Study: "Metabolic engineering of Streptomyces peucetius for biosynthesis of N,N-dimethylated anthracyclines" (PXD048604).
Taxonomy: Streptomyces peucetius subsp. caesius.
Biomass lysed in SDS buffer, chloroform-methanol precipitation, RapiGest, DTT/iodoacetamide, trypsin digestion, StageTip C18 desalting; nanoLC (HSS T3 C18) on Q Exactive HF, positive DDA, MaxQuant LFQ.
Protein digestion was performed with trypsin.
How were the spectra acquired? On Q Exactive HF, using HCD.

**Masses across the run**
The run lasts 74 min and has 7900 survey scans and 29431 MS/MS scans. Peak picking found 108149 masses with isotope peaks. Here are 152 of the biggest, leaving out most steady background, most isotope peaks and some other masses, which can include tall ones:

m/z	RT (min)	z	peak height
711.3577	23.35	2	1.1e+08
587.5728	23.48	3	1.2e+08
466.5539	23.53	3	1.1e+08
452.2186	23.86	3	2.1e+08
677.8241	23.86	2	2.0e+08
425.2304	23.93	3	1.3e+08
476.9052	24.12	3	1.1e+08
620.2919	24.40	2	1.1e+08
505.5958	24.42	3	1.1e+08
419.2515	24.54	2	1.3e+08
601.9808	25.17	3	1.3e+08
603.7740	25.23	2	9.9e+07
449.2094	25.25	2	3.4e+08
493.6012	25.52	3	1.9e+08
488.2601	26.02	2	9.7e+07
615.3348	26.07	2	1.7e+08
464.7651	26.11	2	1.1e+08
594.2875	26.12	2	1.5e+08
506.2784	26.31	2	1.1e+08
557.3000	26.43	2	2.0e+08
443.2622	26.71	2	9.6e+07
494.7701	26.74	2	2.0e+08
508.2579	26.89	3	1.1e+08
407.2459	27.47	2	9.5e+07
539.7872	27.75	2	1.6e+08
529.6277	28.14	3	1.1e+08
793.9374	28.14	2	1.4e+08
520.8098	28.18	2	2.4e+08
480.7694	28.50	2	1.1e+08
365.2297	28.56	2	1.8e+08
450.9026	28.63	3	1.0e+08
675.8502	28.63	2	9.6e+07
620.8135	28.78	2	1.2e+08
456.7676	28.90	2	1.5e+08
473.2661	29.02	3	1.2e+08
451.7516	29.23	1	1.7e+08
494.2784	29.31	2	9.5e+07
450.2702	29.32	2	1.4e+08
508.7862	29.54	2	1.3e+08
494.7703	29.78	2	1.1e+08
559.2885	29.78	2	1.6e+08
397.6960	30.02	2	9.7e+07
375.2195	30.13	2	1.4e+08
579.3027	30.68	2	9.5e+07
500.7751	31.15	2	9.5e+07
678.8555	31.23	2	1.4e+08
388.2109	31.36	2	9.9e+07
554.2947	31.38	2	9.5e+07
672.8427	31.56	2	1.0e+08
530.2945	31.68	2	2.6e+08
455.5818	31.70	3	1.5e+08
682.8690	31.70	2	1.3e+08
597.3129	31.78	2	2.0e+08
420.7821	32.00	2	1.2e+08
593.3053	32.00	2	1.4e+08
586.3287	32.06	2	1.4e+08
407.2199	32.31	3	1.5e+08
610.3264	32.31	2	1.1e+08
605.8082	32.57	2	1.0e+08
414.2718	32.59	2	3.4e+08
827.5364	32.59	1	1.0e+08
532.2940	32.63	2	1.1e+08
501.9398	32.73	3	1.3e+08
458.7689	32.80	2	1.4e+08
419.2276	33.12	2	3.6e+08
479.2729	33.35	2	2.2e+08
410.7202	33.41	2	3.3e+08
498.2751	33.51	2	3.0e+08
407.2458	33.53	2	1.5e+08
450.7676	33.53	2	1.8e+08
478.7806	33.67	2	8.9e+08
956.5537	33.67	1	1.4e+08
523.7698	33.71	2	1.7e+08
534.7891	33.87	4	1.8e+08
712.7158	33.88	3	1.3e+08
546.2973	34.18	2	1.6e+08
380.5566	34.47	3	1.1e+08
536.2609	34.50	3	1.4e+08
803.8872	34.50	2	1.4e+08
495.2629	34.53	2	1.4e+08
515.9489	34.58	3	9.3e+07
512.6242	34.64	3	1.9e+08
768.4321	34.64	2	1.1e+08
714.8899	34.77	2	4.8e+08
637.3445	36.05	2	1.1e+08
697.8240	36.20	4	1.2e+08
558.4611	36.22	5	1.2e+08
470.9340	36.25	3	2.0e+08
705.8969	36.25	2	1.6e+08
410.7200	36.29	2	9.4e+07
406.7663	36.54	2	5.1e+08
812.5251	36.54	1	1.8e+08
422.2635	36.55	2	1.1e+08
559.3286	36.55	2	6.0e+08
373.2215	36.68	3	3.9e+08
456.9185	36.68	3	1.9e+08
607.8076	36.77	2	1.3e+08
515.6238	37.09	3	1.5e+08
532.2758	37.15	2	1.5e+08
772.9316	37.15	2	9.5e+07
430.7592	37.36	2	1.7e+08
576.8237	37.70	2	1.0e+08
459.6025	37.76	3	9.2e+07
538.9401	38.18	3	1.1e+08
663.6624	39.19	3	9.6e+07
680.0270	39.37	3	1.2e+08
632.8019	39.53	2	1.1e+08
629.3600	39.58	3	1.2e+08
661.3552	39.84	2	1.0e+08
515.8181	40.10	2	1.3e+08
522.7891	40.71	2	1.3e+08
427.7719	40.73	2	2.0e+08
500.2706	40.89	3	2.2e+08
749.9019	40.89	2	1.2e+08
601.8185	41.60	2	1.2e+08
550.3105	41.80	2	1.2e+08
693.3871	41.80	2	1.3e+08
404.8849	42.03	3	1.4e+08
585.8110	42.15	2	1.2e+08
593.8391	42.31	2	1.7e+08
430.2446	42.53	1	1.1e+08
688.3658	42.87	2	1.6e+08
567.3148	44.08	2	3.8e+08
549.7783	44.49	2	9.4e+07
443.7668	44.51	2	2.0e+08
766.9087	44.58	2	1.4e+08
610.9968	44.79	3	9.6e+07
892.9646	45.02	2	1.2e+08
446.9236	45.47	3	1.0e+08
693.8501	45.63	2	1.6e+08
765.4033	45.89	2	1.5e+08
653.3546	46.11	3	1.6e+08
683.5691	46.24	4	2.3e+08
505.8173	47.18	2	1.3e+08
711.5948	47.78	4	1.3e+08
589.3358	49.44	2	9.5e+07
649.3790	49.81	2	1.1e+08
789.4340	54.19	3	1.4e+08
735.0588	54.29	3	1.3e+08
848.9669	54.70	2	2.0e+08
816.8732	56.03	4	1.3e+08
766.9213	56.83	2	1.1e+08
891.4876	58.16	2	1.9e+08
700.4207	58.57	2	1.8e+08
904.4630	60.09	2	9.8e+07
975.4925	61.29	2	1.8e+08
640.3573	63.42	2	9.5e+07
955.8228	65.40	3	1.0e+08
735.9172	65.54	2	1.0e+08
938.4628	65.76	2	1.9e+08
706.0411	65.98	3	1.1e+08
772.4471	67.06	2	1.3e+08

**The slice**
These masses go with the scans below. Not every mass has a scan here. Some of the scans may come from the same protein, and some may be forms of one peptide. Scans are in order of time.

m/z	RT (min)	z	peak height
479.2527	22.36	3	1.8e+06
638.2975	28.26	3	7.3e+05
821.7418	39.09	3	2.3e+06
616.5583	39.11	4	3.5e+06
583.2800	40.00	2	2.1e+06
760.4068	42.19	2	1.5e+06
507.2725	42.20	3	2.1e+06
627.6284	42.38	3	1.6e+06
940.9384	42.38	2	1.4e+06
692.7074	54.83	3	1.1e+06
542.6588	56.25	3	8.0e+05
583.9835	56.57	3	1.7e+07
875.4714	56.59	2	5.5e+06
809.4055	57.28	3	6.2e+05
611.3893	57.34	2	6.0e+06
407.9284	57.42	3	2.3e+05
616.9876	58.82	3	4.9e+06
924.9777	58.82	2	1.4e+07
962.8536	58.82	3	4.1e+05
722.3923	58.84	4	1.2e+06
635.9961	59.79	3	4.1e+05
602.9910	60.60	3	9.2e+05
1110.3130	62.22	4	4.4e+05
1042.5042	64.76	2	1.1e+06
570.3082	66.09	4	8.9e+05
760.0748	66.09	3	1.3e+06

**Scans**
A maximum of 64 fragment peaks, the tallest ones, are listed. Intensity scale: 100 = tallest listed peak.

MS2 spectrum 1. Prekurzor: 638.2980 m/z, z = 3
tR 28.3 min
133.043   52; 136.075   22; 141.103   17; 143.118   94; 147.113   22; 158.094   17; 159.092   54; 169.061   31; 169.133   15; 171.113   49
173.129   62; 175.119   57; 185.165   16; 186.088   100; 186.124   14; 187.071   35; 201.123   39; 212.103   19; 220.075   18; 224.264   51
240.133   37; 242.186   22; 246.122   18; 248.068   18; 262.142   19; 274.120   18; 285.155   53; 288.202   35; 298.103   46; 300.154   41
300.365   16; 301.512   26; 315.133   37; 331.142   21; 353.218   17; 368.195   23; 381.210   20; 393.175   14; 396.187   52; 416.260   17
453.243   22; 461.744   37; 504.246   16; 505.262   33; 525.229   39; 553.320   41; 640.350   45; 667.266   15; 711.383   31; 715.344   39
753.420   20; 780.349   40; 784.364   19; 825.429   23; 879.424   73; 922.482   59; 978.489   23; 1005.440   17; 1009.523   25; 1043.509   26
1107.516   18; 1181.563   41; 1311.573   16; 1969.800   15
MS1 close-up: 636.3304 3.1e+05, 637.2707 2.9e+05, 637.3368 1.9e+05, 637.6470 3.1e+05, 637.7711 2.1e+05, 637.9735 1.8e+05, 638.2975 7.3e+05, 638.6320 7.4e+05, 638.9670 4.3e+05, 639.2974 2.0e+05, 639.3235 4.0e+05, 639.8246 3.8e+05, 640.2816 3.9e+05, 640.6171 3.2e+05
Fragment ions: 175.119 = y1 +R, 288.202 = y2 +L, 416.260 = y3 +Q, 553.320 = y4 +H, 640.350 = y5 +S, 711.383 = y6 +A, 825.429 = y7 +N, 922.482 = y8 +P, 461.744 = y8^2, 1009.523 = y9 +S, 505.262 = y9^2, 1181.563 = y11 +GD, 171.113 = b2 +VA, 331.142 = b3 +C[Carbamidomethyl], 158.094 = y1-17, 1107.516 = y10-17, 143.118 = a2, 133.043 = Imm-C(cam), 159.092 = Imm-W
Plausible peptides:
1) VAC[Carbamidomethyl]SWQGDSPNASHQLR - 0.99

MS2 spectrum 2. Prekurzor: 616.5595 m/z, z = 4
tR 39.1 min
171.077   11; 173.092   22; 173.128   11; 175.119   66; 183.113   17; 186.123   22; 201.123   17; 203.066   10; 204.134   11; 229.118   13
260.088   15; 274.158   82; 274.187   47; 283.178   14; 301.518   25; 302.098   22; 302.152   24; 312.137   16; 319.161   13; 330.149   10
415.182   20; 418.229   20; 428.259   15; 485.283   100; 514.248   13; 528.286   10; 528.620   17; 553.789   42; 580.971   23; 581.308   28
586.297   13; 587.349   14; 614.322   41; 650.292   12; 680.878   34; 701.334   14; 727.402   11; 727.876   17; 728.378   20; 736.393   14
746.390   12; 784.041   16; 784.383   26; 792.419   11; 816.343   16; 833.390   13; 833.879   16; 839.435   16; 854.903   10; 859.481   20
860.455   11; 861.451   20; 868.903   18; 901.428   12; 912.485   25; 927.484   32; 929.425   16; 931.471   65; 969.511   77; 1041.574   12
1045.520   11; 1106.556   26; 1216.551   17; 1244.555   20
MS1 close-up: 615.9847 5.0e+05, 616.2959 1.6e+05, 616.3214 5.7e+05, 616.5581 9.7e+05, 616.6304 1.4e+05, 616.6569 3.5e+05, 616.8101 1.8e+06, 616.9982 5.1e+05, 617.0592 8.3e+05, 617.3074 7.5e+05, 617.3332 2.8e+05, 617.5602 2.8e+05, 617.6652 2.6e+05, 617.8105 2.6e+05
Fragment ions: 175.119 = y1 +R, 274.187 = y2 +V, 186.123 = y3^2 +P, 428.259 = y4 +G, 485.283 = y5 +G, 614.322 = y6 +E, 727.402 = y7 +L, 912.485 = y10 +GGA, 969.511 = y11 +G, 1106.556 = y12 +H, 553.789 = y12^2, 784.041 = y24^3, 229.118 = b2 +ID, 816.343 = b8, 929.425 = b9 +L, 833.390 = b17^2, 868.903 = b18^2 +A, 201.123 = a2, 312.137 = PMT-18 internal, 330.149 = PMT internal, 784.383 = y24^3 13C
Plausible peptides:
1) IDDDGRGSLPMTVHGGGALEGGPVR - 0.99

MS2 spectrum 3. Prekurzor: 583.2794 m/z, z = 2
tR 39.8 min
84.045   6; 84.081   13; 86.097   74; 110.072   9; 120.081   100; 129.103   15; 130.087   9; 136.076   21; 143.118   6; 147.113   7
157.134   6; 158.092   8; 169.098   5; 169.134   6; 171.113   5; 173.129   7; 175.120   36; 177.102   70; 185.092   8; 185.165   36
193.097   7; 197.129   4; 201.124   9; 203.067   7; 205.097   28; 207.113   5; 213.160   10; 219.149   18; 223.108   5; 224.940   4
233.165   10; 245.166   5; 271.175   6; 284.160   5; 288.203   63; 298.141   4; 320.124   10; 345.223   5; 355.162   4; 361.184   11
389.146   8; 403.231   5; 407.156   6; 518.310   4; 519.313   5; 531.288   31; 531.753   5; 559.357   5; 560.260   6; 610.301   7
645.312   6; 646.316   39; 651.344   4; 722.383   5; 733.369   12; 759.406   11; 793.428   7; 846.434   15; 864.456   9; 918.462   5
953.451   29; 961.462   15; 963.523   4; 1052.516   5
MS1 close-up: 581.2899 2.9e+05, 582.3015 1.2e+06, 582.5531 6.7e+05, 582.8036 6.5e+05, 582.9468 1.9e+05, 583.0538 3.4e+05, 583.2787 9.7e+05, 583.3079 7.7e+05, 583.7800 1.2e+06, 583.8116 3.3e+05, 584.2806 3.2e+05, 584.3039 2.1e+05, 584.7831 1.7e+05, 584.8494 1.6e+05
Fragment ions: 175.120 = y1 +R, 288.203 = y2 +L, 403.231 = y3 +D, 531.288 = y5 +GA, 646.316 = y6 +D, 759.406 = y7 +I, 846.434 = y8 +S, 961.462 = y9 +D, 205.097 = b2 +GF, 320.124 = b3 +D, 407.156 = b4 +S, 158.092 = y1-17, 271.175 = y2-17, 389.146 = b4-18, 177.102 = a2, 173.129 = SI-28 internal, 201.124 = SI internal, 203.067 = DS internal, 86.097 = Imm-L/I, 120.081 = Imm-F
Plausible peptides:
1) GFDSIDGADLR - 0.99
Source protein: assimilatory sulfite reductase (ferredoxin) (OGH68_29635, A0ABY6IDX9)

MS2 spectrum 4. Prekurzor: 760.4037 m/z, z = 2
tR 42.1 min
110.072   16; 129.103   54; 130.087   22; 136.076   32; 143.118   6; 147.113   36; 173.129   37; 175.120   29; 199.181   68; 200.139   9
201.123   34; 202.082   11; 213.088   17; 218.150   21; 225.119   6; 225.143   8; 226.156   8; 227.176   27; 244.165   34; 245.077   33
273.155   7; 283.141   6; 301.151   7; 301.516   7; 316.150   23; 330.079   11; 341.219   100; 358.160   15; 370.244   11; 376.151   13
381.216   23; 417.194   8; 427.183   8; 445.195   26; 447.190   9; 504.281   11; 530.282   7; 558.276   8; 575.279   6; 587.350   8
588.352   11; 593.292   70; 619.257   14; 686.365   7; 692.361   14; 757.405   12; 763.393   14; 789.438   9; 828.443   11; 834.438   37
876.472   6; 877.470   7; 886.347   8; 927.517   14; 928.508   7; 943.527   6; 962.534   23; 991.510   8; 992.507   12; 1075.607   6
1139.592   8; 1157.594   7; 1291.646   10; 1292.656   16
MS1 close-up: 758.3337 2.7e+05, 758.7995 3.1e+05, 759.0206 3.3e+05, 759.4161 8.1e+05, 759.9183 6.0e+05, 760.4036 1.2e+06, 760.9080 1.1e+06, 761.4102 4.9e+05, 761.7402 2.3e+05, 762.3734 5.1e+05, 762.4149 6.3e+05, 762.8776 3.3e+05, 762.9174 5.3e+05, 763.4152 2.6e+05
Fragment ions: 147.113 = y1 +K, 218.150 = y2 +A, 381.216 = y3 +Y, 593.292 = y5 +PD, 692.361 = y6 +V, 763.393 = y7 +A, 834.438 = y8 +A, 962.534 = y9 +K, 1075.607 = y10 +L, 201.123 = b2 +SL, 316.150 = b3 +D, 445.195 = b4 +E, 558.276 = b5 +L, 686.365 = b6 +K, 757.405 = b7 +A, 828.443 = b8 +A, 927.517 = b9 +V, 1139.592 = b11 +PD, 129.103 = y1-18, 130.087 = y1-17, 200.139 = y2-18, 575.279 = y5-18, 427.183 = b4-18, 504.281 = b10-17^2, 173.129 = a2, 530.282 = a5, 213.088 = PD internal, 245.077 = DE internal, 358.160 = LDE internal, 370.244 = KAAV internal, 376.151 = PDY internal, 447.190 = PDYA internal, 136.076 = Imm-Y
Plausible peptides:
1) SLDELKAAVPDYAK - 0.99

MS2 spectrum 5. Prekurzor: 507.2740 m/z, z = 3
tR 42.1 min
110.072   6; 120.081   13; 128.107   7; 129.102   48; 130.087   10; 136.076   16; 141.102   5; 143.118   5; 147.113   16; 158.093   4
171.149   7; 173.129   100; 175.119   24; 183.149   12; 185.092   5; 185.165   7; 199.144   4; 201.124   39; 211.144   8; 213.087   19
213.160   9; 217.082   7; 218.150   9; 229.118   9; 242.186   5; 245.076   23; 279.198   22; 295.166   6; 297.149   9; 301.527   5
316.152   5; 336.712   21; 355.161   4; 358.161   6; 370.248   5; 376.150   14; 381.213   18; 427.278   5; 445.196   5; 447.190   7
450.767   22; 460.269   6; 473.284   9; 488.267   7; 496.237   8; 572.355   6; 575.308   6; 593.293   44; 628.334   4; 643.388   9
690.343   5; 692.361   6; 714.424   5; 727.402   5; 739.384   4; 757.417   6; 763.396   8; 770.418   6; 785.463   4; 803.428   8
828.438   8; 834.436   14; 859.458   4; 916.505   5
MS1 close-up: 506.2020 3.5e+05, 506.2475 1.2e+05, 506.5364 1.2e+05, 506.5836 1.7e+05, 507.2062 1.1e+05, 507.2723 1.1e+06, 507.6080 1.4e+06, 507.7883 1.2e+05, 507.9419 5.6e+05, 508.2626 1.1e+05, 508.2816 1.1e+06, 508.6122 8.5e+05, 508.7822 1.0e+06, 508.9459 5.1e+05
The same neutral mass as scan 4, in a different charge state and at about the same time. Shared peaks include scan 4's b8, y1, y2, y3, y5, y6, y7 and y8.
Fragment ions: 147.113 = y1 +K, 218.150 = y2 +A, 381.213 = y3 +Y, 496.237 = y4 +D, 593.293 = y5 +P, 297.149 = y5^2, 692.361 = y6 +V, 763.396 = y7 +A, 834.436 = y8 +A, 201.124 = b2 +SL, 316.152 = b3 +D, 445.196 = b4 +E, 757.417 = b7 +LKA, 828.438 = b8 +A, 129.102 = y1-18, 130.087 = y1-17, 173.129 = a2, 185.092 = PD-28 internal, 213.087 = PD internal, 217.082 = DE-28 internal, 229.118 = LD internal, 242.186 = LK internal, 245.076 = DE internal, 358.161 = LDE internal, 370.248 = KAAV internal, 376.150 = PDY internal, 447.190 = PDYA internal, 136.076 = Imm-Y
Plausible peptides:
1) SLDELKAAVPDYAK - 0.99

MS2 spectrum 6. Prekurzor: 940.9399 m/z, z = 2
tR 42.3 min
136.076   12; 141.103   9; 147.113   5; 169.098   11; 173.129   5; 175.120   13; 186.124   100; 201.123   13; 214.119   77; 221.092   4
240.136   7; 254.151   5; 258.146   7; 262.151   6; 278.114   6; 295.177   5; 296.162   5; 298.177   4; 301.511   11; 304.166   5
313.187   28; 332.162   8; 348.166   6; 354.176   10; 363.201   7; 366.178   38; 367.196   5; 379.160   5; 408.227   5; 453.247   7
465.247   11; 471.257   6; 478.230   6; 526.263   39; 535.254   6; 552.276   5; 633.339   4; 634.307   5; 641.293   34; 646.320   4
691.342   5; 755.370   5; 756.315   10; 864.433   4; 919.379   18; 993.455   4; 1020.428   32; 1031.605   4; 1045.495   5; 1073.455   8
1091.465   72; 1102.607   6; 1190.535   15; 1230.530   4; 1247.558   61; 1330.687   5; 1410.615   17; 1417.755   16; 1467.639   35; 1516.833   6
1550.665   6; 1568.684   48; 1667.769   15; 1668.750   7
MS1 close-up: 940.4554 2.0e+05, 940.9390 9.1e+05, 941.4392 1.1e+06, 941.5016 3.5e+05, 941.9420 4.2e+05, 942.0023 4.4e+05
Fragment ions: 175.120 = y1 +R, 262.151 = y2 +S, 363.201 = y3 +T, 526.263 = y4 +Y, 641.293 = y5 +D, 756.315 = y6 +D, 919.379 = y7 +Y, 1020.428 = y8 +T, 1091.465 = y9 +A, 1190.535 = y10 +V, 1247.558 = y11 +G, 1410.615 = y12 +Y, 1467.639 = y13 +G, 1568.684 = y14 +T, 1667.769 = y15 +V, 214.119 = b2 +NV, 313.187 = b3 +V, 471.257 = b5 +TG, 691.342 = b7 +YG, 1073.455 = y9-18, 1230.530 = y11-17, 1550.665 = y14-18, 295.177 = b3-18, 296.162 = b3-17, 453.247 = b5-18, 186.124 = a2, 173.129 = VT-28 internal, 201.123 = VT internal, 221.092 = GY internal, 240.136 = VTG-18 internal, 258.146 = VTG internal, 278.114 = GYG internal, 379.160 = TGYG internal, 136.076 = Imm-Y
Plausible peptides:
1) NVVTGYGVATYDDYTSR - 0.99
Likely co-fragmented peptide: DLHVSVEADNATKEILK [z=2] - 147.113 = y1, 366.178 = b3, 465.247 = b4, 552.276 = b5, 1102.607 = y10, 1417.755 = y13, 1516.833 = y14

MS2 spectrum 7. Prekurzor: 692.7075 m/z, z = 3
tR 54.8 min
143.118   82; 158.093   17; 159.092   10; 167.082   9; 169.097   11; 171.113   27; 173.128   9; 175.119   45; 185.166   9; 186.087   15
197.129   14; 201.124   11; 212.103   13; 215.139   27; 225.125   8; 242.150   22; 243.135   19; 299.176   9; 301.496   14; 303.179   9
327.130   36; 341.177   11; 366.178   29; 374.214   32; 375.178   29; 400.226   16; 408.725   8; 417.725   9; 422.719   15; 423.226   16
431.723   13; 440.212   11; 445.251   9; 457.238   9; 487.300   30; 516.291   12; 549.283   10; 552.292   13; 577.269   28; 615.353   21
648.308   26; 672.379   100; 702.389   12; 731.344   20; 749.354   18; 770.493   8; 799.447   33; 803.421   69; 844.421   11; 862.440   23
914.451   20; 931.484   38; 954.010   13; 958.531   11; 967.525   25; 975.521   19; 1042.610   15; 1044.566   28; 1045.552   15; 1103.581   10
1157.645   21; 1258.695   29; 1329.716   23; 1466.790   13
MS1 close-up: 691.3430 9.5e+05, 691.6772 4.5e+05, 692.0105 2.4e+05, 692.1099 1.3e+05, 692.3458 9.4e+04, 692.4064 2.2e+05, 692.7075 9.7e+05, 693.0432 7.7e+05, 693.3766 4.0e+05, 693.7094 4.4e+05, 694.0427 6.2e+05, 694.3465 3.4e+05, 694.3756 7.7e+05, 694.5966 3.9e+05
Fragment ions: 175.119 = y1 +R, 303.179 = y2 +Q, 374.214 = y3 +A, 487.300 = y4 +L, 615.353 = y5 +Q, 672.379 = y6 +G, 803.421 = y7 +M, 931.484 = y8 +Q, 1044.566 = y9 +L, 1157.645 = y10 +I, 1258.695 = y11 +T, 1329.716 = y12 +A, 1466.790 = y13 +H, 171.113 = b2 +AV, 158.093 = y1-17, 914.451 = y8-17, 143.118 = a2, 186.087 = GQ internal, 197.129 = VP internal, 212.103 = PN internal, 215.139 = TI internal, 242.150 = LQ internal, 327.130 = PND internal, 366.178 = DLH internal, 440.212 = PNDL internal, 577.269 = PNDLH internal, 648.308 = PNDLHA internal
Plausible peptides:
1) AVPNDLHATILQMGQLAQR - 0.99

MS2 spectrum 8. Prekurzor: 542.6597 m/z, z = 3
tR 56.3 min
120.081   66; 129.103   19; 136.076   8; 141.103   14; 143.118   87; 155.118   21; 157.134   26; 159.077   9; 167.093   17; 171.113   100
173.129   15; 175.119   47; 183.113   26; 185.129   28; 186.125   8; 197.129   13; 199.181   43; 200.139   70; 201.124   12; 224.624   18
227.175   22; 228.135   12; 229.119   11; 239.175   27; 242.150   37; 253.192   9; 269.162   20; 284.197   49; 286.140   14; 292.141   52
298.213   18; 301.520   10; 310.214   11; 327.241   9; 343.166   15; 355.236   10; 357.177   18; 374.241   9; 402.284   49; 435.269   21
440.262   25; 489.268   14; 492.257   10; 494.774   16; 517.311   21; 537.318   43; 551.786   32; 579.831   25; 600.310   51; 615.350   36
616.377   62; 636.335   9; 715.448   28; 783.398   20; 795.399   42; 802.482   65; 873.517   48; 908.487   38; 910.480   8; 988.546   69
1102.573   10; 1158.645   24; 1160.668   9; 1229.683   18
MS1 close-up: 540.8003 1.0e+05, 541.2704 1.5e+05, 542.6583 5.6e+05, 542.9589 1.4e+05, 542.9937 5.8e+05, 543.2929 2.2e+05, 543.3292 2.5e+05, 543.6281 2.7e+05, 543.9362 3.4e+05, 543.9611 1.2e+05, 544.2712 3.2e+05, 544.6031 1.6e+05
Fragment ions: 175.119 = y1 +R, 402.284 = y3 +KV, 517.311 = y4 +D, 616.377 = y5 +V, 715.448 = y6 +V, 802.482 = y7 +S, 873.517 = y8 +A, 988.546 = y9 +D, 494.774 = y9^2, 1158.645 = y11 +GL, 579.831 = y11^2, 1229.683 = y12 +A, 615.350 = y12^2, 171.113 = b2 +VA, 284.197 = b3 +L, 143.118 = a2, 157.134 = AL-28 internal, 159.077 = AS internal, 185.129 = AL internal, 199.181 = LL-28 internal, 201.124 = LD-28 internal, 227.175 = LL internal, 229.119 = LD internal, 242.150 = LAG internal, 286.140 = GLD internal, 298.213 = ALL internal, 355.236 = LLAG internal, 357.177 = AGLD internal
Plausible peptides:
1) VALLAGLDASVVDKVR - 0.99

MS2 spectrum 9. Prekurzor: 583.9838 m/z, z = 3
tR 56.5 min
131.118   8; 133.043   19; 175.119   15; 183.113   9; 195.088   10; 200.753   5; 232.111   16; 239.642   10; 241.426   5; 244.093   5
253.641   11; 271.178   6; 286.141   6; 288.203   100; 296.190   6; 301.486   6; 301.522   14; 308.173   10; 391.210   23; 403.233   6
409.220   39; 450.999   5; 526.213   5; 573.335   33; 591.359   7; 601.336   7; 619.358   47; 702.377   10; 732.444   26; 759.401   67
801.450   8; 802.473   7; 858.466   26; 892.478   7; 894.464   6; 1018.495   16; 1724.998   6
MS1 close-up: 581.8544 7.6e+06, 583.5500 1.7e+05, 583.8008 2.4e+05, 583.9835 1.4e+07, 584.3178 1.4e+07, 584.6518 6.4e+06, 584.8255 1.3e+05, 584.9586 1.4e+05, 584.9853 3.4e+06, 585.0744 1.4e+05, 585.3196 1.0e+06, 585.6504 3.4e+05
Fragment ions: 175.119 = y1 +R, 288.203 = y2 +I, 403.233 = y3 +D, 573.335 = y5 +GL, 702.377 = y6 +E, 759.401 = y7 +G, 858.466 = y8 +V, 1018.495 = y9 +C[Carbamidomethyl], 195.088 = b2 +HG, 308.173 = b3 +L, 409.220 = b4 +T, 253.641 = b5^2 +P, 619.358 = b6 +I, 732.444 = b7 +L, 892.478 = b8 +C[Carbamidomethyl], 271.178 = y2-17, 391.210 = b4-18, 591.359 = a6, 244.093 = GEG internal, 286.141 = VGE internal, 133.043 = Imm-C(cam)
Plausible peptides:
1) HGLTPILC[Carbamidomethyl]VGEGLDIR - 0.99

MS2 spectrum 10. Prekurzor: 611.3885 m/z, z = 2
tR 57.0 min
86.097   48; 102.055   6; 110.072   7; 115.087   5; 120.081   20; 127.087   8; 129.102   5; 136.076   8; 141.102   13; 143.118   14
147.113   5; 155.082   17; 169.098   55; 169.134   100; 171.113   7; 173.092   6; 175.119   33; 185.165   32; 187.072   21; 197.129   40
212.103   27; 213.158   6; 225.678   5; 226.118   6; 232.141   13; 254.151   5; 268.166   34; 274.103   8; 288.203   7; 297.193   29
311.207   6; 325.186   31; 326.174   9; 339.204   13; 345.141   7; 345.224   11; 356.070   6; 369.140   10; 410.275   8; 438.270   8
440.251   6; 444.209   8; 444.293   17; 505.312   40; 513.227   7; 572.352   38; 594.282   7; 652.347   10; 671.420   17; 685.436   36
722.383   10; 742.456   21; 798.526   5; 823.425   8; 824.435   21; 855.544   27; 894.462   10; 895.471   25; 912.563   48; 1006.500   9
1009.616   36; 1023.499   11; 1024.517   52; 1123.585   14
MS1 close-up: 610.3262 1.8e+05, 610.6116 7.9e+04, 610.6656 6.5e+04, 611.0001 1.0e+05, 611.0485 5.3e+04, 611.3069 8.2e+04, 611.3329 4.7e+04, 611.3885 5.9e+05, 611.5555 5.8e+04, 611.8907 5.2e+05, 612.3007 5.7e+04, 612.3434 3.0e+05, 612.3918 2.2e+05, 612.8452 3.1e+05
Fragment ions: 175.119 = y1 +R, 232.141 = y2 +G, 345.224 = y3 +I, 444.293 = y4 +V, 572.352 = y5 +Q, 685.436 = y6 +I, 798.526 = y7 +L, 855.544 = y8 +G, 912.563 = y9 +G, 1009.616 = y10 +P, 505.312 = y10^2, 213.158 = b2 +VL, 185.165 = a2, 212.103 = PGG internal, 268.166 = LPG internal, 325.186 = LPGG internal, 438.270 = PGGLI internal, 86.097 = Imm-L/I
Plausible peptides:
1) VLPGGLIQVIGR - 0.99

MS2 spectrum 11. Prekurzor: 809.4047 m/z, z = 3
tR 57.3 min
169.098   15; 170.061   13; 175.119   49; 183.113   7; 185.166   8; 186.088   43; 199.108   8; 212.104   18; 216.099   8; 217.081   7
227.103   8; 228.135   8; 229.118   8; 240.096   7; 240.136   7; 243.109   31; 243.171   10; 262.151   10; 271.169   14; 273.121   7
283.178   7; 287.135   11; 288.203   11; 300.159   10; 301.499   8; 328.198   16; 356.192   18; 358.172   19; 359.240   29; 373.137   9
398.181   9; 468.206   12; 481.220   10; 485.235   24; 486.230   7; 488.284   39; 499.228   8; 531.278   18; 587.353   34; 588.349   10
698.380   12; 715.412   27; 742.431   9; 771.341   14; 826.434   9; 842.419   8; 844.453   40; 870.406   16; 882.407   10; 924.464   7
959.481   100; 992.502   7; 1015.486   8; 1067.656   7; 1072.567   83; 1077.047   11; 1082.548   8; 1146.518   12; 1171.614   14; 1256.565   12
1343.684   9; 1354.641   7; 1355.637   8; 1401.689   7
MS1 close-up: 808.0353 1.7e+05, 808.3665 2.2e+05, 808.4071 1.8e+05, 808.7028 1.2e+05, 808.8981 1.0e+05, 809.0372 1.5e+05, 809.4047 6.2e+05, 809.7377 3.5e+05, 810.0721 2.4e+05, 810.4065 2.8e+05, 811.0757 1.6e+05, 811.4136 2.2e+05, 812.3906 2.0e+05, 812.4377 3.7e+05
Fragment ions: none made
Plausible peptides: no confident match

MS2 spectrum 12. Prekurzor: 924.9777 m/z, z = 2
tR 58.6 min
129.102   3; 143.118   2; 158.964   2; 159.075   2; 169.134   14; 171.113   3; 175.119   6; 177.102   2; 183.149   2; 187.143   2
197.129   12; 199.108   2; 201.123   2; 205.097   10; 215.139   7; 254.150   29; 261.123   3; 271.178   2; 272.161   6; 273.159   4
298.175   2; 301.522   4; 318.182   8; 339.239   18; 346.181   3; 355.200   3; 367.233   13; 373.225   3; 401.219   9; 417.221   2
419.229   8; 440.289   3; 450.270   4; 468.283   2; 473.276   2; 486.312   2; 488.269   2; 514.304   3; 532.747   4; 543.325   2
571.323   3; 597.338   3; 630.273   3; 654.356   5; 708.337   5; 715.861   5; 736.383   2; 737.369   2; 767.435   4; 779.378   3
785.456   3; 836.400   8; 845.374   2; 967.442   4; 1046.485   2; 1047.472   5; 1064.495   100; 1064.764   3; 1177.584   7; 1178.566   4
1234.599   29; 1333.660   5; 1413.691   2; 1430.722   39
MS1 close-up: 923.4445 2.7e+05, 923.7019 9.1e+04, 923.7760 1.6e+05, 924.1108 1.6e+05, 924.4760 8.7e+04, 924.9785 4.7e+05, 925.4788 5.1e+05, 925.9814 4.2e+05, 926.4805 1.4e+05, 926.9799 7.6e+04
Fragment ions: 175.119 = y1 +R, 346.181 = y3 +GN, 417.221 = y4 +A, 708.337 = y7 +GYA, 779.378 = y8 +A, 836.400 = y9 +G, 967.442 = y10 +M, 1064.495 = y11 +P, 532.747 = y11^2, 1177.584 = y12 +L, 1234.599 = y13 +G, 1333.660 = y14 +V, 1430.722 = y15 +P, 715.861 = y15^2, 205.097 = b2 +FG, 318.182 = b3 +L, 419.229 = b4 +T, 785.456 = b8, 1047.472 = y11-17, 1413.691 = y15-17, 401.219 = b4-18, 597.338 = b6-18, 654.356 = b7-18, 177.102 = a2, 143.118 = GL-28 internal, 169.134 = PV-28 internal, 171.113 = GL internal, 187.143 = LT-28 internal, 197.129 = PV internal, 199.108 = TP internal, 215.139 = LT internal, 254.150 = PVG internal, 272.161 = GLT internal, 298.175 = TPV internal, 355.200 = TPVG internal, 367.233 = PVGL internal
Plausible peptides:
1) FGLTPVGLPMGAGYAAGNR - 0.99

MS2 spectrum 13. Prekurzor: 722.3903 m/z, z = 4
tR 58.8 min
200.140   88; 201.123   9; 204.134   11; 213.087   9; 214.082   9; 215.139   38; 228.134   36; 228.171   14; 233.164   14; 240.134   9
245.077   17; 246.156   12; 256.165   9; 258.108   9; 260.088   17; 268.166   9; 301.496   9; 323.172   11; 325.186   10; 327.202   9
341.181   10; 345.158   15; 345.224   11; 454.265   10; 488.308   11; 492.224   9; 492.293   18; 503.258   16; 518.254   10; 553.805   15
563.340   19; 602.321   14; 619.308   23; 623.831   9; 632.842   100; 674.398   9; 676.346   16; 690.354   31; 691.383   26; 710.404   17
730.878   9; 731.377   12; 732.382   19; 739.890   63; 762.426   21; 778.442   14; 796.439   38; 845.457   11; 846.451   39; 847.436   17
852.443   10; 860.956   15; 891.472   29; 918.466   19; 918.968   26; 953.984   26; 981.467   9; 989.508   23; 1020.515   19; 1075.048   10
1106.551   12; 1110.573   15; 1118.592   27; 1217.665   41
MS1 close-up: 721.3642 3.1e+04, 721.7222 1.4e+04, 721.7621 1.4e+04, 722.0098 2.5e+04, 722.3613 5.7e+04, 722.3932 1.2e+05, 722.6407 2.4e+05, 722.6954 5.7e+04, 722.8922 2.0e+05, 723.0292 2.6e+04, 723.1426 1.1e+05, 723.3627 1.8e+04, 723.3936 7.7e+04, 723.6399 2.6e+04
Fragment ions: 710.404 = y5, 553.805 = y9^2, 632.842 = y11^2 +GT, 690.354 = y12^2 +D, 739.890 = y13^2 +V, 796.439 = y14^2 +I, 860.956 = y15^2 +E, 918.466 = y16^2 +D, 953.984 = y17^2 +A, 989.508 = y18^2 +A, 891.472 = y26^3, 215.139 = b2 +TI, 623.831 = y11-18^2, 730.878 = y13-18^2, 731.377 = y13-17^2, 852.443 = y15-17^2, 454.265 = b5-18, 778.442 = b9-18, 228.134 = VAG internal, 256.165 = IAA internal, 258.108 = AAD internal, 268.166 = PVA internal, 325.186 = PVAG internal, 341.181 = GSPV internal, 918.968 = y16^2 13C
Plausible peptides:
1) TILGSPVAGIAADEIVDGTPAIDEIHRR - 0.90
Source protein: assimilatory sulfite reductase (ferredoxin) (OGH68_29635, A0ABY6IDX9)
Likely co-fragmented peptide: FIC[Carbamidomethyl]ALAPAATEEEAQAFVAR [z=3] - 246.156 = y2, 345.224 = y3, 492.224 = b4, 492.293 = y4, 676.346 = b6, 762.426 = y7, 1020.515 = y9

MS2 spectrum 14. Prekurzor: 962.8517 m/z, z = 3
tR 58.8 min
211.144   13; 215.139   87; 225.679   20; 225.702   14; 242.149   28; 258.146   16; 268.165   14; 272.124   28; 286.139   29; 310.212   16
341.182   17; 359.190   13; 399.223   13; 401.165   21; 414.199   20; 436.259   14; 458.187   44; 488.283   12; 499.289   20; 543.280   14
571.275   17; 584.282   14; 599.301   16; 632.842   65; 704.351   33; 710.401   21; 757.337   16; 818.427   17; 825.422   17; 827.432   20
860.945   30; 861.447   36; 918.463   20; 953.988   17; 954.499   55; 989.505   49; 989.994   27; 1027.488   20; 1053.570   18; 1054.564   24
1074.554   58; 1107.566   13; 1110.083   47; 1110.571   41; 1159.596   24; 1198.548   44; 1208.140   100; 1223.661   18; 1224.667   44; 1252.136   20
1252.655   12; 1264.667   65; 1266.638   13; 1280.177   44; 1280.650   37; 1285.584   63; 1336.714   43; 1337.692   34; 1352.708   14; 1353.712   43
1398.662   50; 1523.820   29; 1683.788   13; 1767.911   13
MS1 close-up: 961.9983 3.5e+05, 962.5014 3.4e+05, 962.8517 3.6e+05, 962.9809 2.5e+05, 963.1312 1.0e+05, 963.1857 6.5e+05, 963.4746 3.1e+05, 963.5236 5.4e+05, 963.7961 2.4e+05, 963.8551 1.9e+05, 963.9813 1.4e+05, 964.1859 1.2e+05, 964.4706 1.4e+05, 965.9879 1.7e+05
Same neutral mass as scan 13, at another charge and at about the same time. Shared peaks include scan 13's b2, y5, y11^2, y15^2, y16^2, y17^2 and y18^2.
Fragment ions: 710.401 = y5, 825.422 = y6 +D, 1264.667 = y11, 632.842 = y11^2, 860.945 = y15^2, 918.463 = y16^2 +D, 953.988 = y17^2 +A, 989.505 = y18^2 +A, 1074.554 = y20^2 +GI, 1110.083 = y21^2 +A, 1159.596 = y22^2 +V, 1208.140 = y23^2 +P, 1280.177 = y25^2 +GS, 1336.714 = y26^2 +L, 215.139 = b2 +TI, 310.212 = b3-18, 242.149 = AGI internal, 258.146 = LGS internal, 268.165 = PVA internal, 272.124 = VDG internal, 341.182 = GSPV internal, 861.447 = y15^2 13C
Plausible peptides:
1) TILGSPVAGIAADEIVDGTPAIDEIHRR - 0.90
Source protein: assimilatory sulfite reductase (ferredoxin) (OGH68_29635, A0ABY6IDX9)

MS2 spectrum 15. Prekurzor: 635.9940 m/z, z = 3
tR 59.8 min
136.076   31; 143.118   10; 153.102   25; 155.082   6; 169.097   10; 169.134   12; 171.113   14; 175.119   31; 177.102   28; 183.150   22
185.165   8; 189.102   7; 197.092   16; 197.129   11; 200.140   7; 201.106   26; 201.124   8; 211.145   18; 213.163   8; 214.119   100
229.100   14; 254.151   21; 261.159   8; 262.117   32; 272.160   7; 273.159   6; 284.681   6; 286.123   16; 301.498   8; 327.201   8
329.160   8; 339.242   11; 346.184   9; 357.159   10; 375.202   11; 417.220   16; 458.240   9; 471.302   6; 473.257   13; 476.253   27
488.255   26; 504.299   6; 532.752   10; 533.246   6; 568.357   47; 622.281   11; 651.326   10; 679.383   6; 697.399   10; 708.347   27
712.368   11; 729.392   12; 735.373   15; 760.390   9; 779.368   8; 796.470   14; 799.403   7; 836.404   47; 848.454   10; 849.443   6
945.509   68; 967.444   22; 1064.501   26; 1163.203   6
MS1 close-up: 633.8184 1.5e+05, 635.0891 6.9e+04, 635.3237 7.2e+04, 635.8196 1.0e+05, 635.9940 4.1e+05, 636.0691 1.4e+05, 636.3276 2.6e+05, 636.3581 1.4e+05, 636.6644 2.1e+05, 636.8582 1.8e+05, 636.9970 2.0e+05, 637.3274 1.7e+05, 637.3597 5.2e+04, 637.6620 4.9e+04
Against scan 12, this peptide measures about 57.02 Da heavier. Recurring here: that scan's y3, y4, y7, y8, y9, y10, y11 and y11^2. Shifted by that mass: scan 12's b2 to 262.117, b3 to 375.202, b4 to 476.253.
Fragment ions: 175.119 = y1 +R, 346.184 = y3 +GN, 417.220 = y4 +A, 488.255 = y5 +A, 651.326 = y6 +Y, 708.347 = y7 +G, 779.368 = y8 +A, 836.404 = y9 +G, 967.444 = y10 +M, 1064.501 = y11 +P, 532.752 = y11^2, 262.117 = b2 +[Carbamidomethyl]-FG, 375.202 = b3 +L, 476.253 = b4 +T, 729.392 = b7 +PVG, 329.160 = y3-17, 458.240 = b4-18, 177.102 = a1, 254.151 = PVG internal, 272.160 = GLT internal, 286.123 = PMG internal, 357.159 = PMGA internal, 136.076 = Imm-Y
Plausible peptides:
1) [Carbamidomethyl]-FGLTPVGLPMGAGYAAGNR - 0.70

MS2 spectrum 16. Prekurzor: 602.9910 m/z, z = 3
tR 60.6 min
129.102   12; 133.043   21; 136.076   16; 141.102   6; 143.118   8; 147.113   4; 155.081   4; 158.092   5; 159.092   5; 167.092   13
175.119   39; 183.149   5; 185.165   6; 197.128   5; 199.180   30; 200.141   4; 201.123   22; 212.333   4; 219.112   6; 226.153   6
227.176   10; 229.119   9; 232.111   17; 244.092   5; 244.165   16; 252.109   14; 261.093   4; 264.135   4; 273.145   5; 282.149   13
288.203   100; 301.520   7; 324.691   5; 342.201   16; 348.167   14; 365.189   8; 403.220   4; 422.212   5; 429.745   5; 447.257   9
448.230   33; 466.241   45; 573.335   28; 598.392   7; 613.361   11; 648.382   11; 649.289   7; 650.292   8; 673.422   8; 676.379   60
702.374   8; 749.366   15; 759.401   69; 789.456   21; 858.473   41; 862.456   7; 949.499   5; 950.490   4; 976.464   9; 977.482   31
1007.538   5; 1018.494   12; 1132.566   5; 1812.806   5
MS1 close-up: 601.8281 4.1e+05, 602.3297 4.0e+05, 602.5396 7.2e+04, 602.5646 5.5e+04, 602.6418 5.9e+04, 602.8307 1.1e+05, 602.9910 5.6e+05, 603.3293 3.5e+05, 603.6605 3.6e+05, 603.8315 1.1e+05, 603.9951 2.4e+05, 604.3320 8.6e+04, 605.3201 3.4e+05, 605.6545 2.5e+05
Against scan 9, this peptide measures about 57.02 Da heavier. Recurring here: scan 9's y1, y2, y5, y6, y7, y8 and y9. Moved by the same mass, divided by the ion's charge: that scan's b2 to 252.109, b3 to 365.189, b4 to 466.241, b5^2 to 282.149, b6 to 676.379.
Fragment ions: 175.119 = y1 +R, 288.203 = y2 +I, 573.335 = y5 +GLD, 702.374 = y6 +E, 759.401 = y7 +G, 858.473 = y8 +V, 429.745 = y8^2, 1018.494 = y9 +C[Carbamidomethyl], 252.109 = b2 +[Carbamidomethyl]-HG, 365.189 = b3 +L, 466.241 = b4 +T, 282.149 = b5^2 +P, 676.379 = b6 +I, 789.456 = b7 +L, 949.499 = b8 +C[Carbamidomethyl], 158.092 = y1-17, 448.230 = b4-18, 273.145 = b5-18^2, 167.092 = a1, 648.382 = a6, 199.180 = IL-28 internal, 201.123 = LD-28 internal, 227.176 = IL internal, 229.119 = LD internal, 244.092 = GEG internal, 342.201 = LDI internal, 133.043 = Imm-C(cam)
Plausible peptides:
1) [Carbamidomethyl]-HGLTPILC[Carbamidomethyl]VGEGLDIR - 0.65
2) H[Carbamidomethyl]GLTPILC[Carbamidomethyl]VGEGLDIR - 0.10

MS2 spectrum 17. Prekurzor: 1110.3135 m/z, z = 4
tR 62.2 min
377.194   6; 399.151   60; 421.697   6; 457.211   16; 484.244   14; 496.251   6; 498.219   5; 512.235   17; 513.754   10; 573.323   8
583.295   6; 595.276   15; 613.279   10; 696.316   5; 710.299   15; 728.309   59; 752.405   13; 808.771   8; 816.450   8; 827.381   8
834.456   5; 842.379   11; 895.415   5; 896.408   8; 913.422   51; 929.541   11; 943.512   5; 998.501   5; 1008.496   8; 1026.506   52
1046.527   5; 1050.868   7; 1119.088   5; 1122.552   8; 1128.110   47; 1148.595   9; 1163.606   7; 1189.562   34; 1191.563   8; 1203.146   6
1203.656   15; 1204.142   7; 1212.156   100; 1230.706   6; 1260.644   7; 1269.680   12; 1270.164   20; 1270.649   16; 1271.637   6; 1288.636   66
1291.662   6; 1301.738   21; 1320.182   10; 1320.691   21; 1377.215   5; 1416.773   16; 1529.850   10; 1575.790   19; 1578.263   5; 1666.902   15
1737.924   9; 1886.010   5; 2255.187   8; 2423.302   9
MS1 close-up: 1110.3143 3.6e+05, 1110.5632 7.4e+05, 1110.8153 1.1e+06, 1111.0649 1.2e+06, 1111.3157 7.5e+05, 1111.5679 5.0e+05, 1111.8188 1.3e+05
Fragment ions: none made
Plausible peptides: unassigned

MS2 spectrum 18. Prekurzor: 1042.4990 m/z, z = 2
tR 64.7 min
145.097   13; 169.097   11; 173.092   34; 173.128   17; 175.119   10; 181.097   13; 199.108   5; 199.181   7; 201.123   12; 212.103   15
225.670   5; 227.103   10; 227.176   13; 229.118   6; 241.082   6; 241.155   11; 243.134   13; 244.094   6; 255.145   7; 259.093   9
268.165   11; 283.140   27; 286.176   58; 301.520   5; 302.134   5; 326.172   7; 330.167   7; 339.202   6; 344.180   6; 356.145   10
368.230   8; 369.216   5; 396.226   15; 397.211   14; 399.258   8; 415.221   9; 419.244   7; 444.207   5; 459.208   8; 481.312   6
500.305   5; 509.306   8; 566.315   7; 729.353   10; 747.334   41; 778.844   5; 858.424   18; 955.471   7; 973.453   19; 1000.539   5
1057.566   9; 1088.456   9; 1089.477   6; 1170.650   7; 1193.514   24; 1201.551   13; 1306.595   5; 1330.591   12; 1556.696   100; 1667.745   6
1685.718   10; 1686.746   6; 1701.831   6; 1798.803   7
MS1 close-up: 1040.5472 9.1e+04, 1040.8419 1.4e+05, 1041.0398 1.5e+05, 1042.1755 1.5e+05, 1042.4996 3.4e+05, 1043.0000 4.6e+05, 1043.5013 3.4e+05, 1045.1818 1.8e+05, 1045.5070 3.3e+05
Fragment ions: 175.119 = y1 +R, 419.244 = y3 +ML, 566.315 = y4 +F, 858.424 = y6 +EY, 973.453 = y7 +D, 1088.456 = y8 +D, 1201.551 = y9 +L, 1330.591 = y10 +E, 1556.696 = y12 +PE, 778.844 = y12^2, 1685.718 = y13 +E, 1798.803 = y14 +L, 173.092 = b2 +TA, 286.176 = b3 +I, 399.258 = b4 +L, 1667.745 = y13-18, 268.165 = b3-18, 145.097 = a2, 199.108 = EP-28 internal, 199.181 = IL-28 internal, 201.123 = LD-28 internal, 227.103 = EP internal, 227.176 = IL internal, 229.118 = LD internal, 241.082 = EE-18 internal, 243.134 = LE internal, 259.093 = EE internal, 356.145 = EPE internal
Plausible peptides:
1) TAILEPEELDDEYFMLR - 0.99
Source protein: assimilatory sulfite reductase (ferredoxin) (OGH68_29635, A0ABY6IDX9)

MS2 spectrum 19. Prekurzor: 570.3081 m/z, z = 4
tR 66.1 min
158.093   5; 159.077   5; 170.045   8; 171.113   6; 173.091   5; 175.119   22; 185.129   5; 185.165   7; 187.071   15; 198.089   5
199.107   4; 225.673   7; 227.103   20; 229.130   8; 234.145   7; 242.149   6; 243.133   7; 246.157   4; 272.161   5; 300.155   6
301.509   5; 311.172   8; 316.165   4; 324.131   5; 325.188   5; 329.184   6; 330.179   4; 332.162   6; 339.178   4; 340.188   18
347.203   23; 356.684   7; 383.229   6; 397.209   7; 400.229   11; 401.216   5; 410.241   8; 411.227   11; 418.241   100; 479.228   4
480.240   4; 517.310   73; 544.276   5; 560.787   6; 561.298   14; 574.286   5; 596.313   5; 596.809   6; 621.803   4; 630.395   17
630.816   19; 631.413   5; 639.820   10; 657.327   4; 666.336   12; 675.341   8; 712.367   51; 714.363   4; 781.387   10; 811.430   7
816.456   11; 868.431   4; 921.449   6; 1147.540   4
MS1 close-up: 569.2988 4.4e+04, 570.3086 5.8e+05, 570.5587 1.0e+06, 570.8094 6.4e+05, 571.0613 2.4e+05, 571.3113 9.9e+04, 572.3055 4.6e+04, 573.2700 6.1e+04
Fragment ions: 175.119 = y1 +R, 246.157 = y2 +A, 347.203 = y3 +T, 418.241 = y4 +A, 517.310 = y5 +V, 630.395 = y6 +L, 816.456 = y8 +GE, 187.071 = b2 +DA, 324.131 = b3 +H, 781.387 = b7, 560.787 = b10^2 +PEL, 639.820 = b12^2 +AS, 675.341 = b13^2 +A, 158.093 = y1-17, 229.130 = y2-17, 330.179 = y3-17, 400.229 = y4-18, 401.216 = y4-17, 630.816 = b12-18^2, 666.336 = b13-18^2, 159.077 = a2, 171.113 = LG internal, 173.091 = AT internal, 185.129 = LA internal, 199.107 = PE-28 internal, 227.103 = PE internal, 242.149 = ALG internal, 243.133 = EL internal, 272.161 = LAS internal, 300.155 = LGE internal, 329.184 = SALG internal, 340.188 = LPE internal, 411.227 = PELA internal
Plausible peptides:
1) DAHDKTLPELASALGELVATAR - 0.99

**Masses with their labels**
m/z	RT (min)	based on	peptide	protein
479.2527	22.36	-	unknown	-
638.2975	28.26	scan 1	VAC[Carbamidomethyl]SWQGDSPNASHQLR	-
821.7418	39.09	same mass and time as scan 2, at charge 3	IDDDGRGSLPMTVHGGGALEGGPVR	-
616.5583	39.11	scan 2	IDDDGRGSLPMTVHGGGALEGGPVR	-
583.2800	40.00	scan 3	GFDSIDGADLR	assimilatory sulfite reductase (ferredoxin) (A0ABY6IDX9)
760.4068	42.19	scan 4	SLDELKAAVPDYAK	-
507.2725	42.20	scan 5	SLDELKAAVPDYAK	-
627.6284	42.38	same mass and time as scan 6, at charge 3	NVVTGYGVATYDDYTSR	-
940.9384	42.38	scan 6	NVVTGYGVATYDDYTSR	-
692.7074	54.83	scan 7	AVPNDLHATILQMGQLAQR	-
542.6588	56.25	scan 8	VALLAGLDASVVDKVR	-
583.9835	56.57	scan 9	HGLTPILC[Carbamidomethyl]VGEGLDIR	-
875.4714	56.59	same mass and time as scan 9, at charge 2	HGLTPILC[Carbamidomethyl]VGEGLDIR	-
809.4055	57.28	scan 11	unknown	-
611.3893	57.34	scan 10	VLPGGLIQVIGR	-
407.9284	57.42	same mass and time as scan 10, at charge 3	VLPGGLIQVIGR	-
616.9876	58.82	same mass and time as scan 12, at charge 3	FGLTPVGLPMGAGYAAGNR	-
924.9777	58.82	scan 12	FGLTPVGLPMGAGYAAGNR	-
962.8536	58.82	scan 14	TILGSPVAGIAADEIVDGTPAIDEIHRR	assimilatory sulfite reductase (ferredoxin) (A0ABY6IDX9)
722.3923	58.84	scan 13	TILGSPVAGIAADEIVDGTPAIDEIHRR	assimilatory sulfite reductase (ferredoxin) (A0ABY6IDX9)
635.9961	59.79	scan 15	[Carbamidomethyl]-FGLTPVGLPMGAGYAAGNR (uncertain)	-
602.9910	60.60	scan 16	[Carbamidomethyl]-HGLTPILC[Carbamidomethyl]VGEGLDIR (uncertain)	-
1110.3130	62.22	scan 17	unknown	-
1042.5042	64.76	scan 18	TAILEPEELDDEYFMLR	assimilatory sulfite reductase (ferredoxin) (A0ABY6IDX9)
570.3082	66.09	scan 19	DAHDKTLPELASALGELVATAR	-
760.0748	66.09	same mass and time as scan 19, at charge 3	DAHDKTLPELASALGELVATAR	-

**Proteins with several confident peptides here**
- Scans 3, 13, 14 and 18: 3 peptides of assimilatory sulfite reductase (ferredoxin) (OGH68_29635, A0ABY6IDX9). These scans cover residues 61-71, 92-108 and 178-205 of its 565 residues.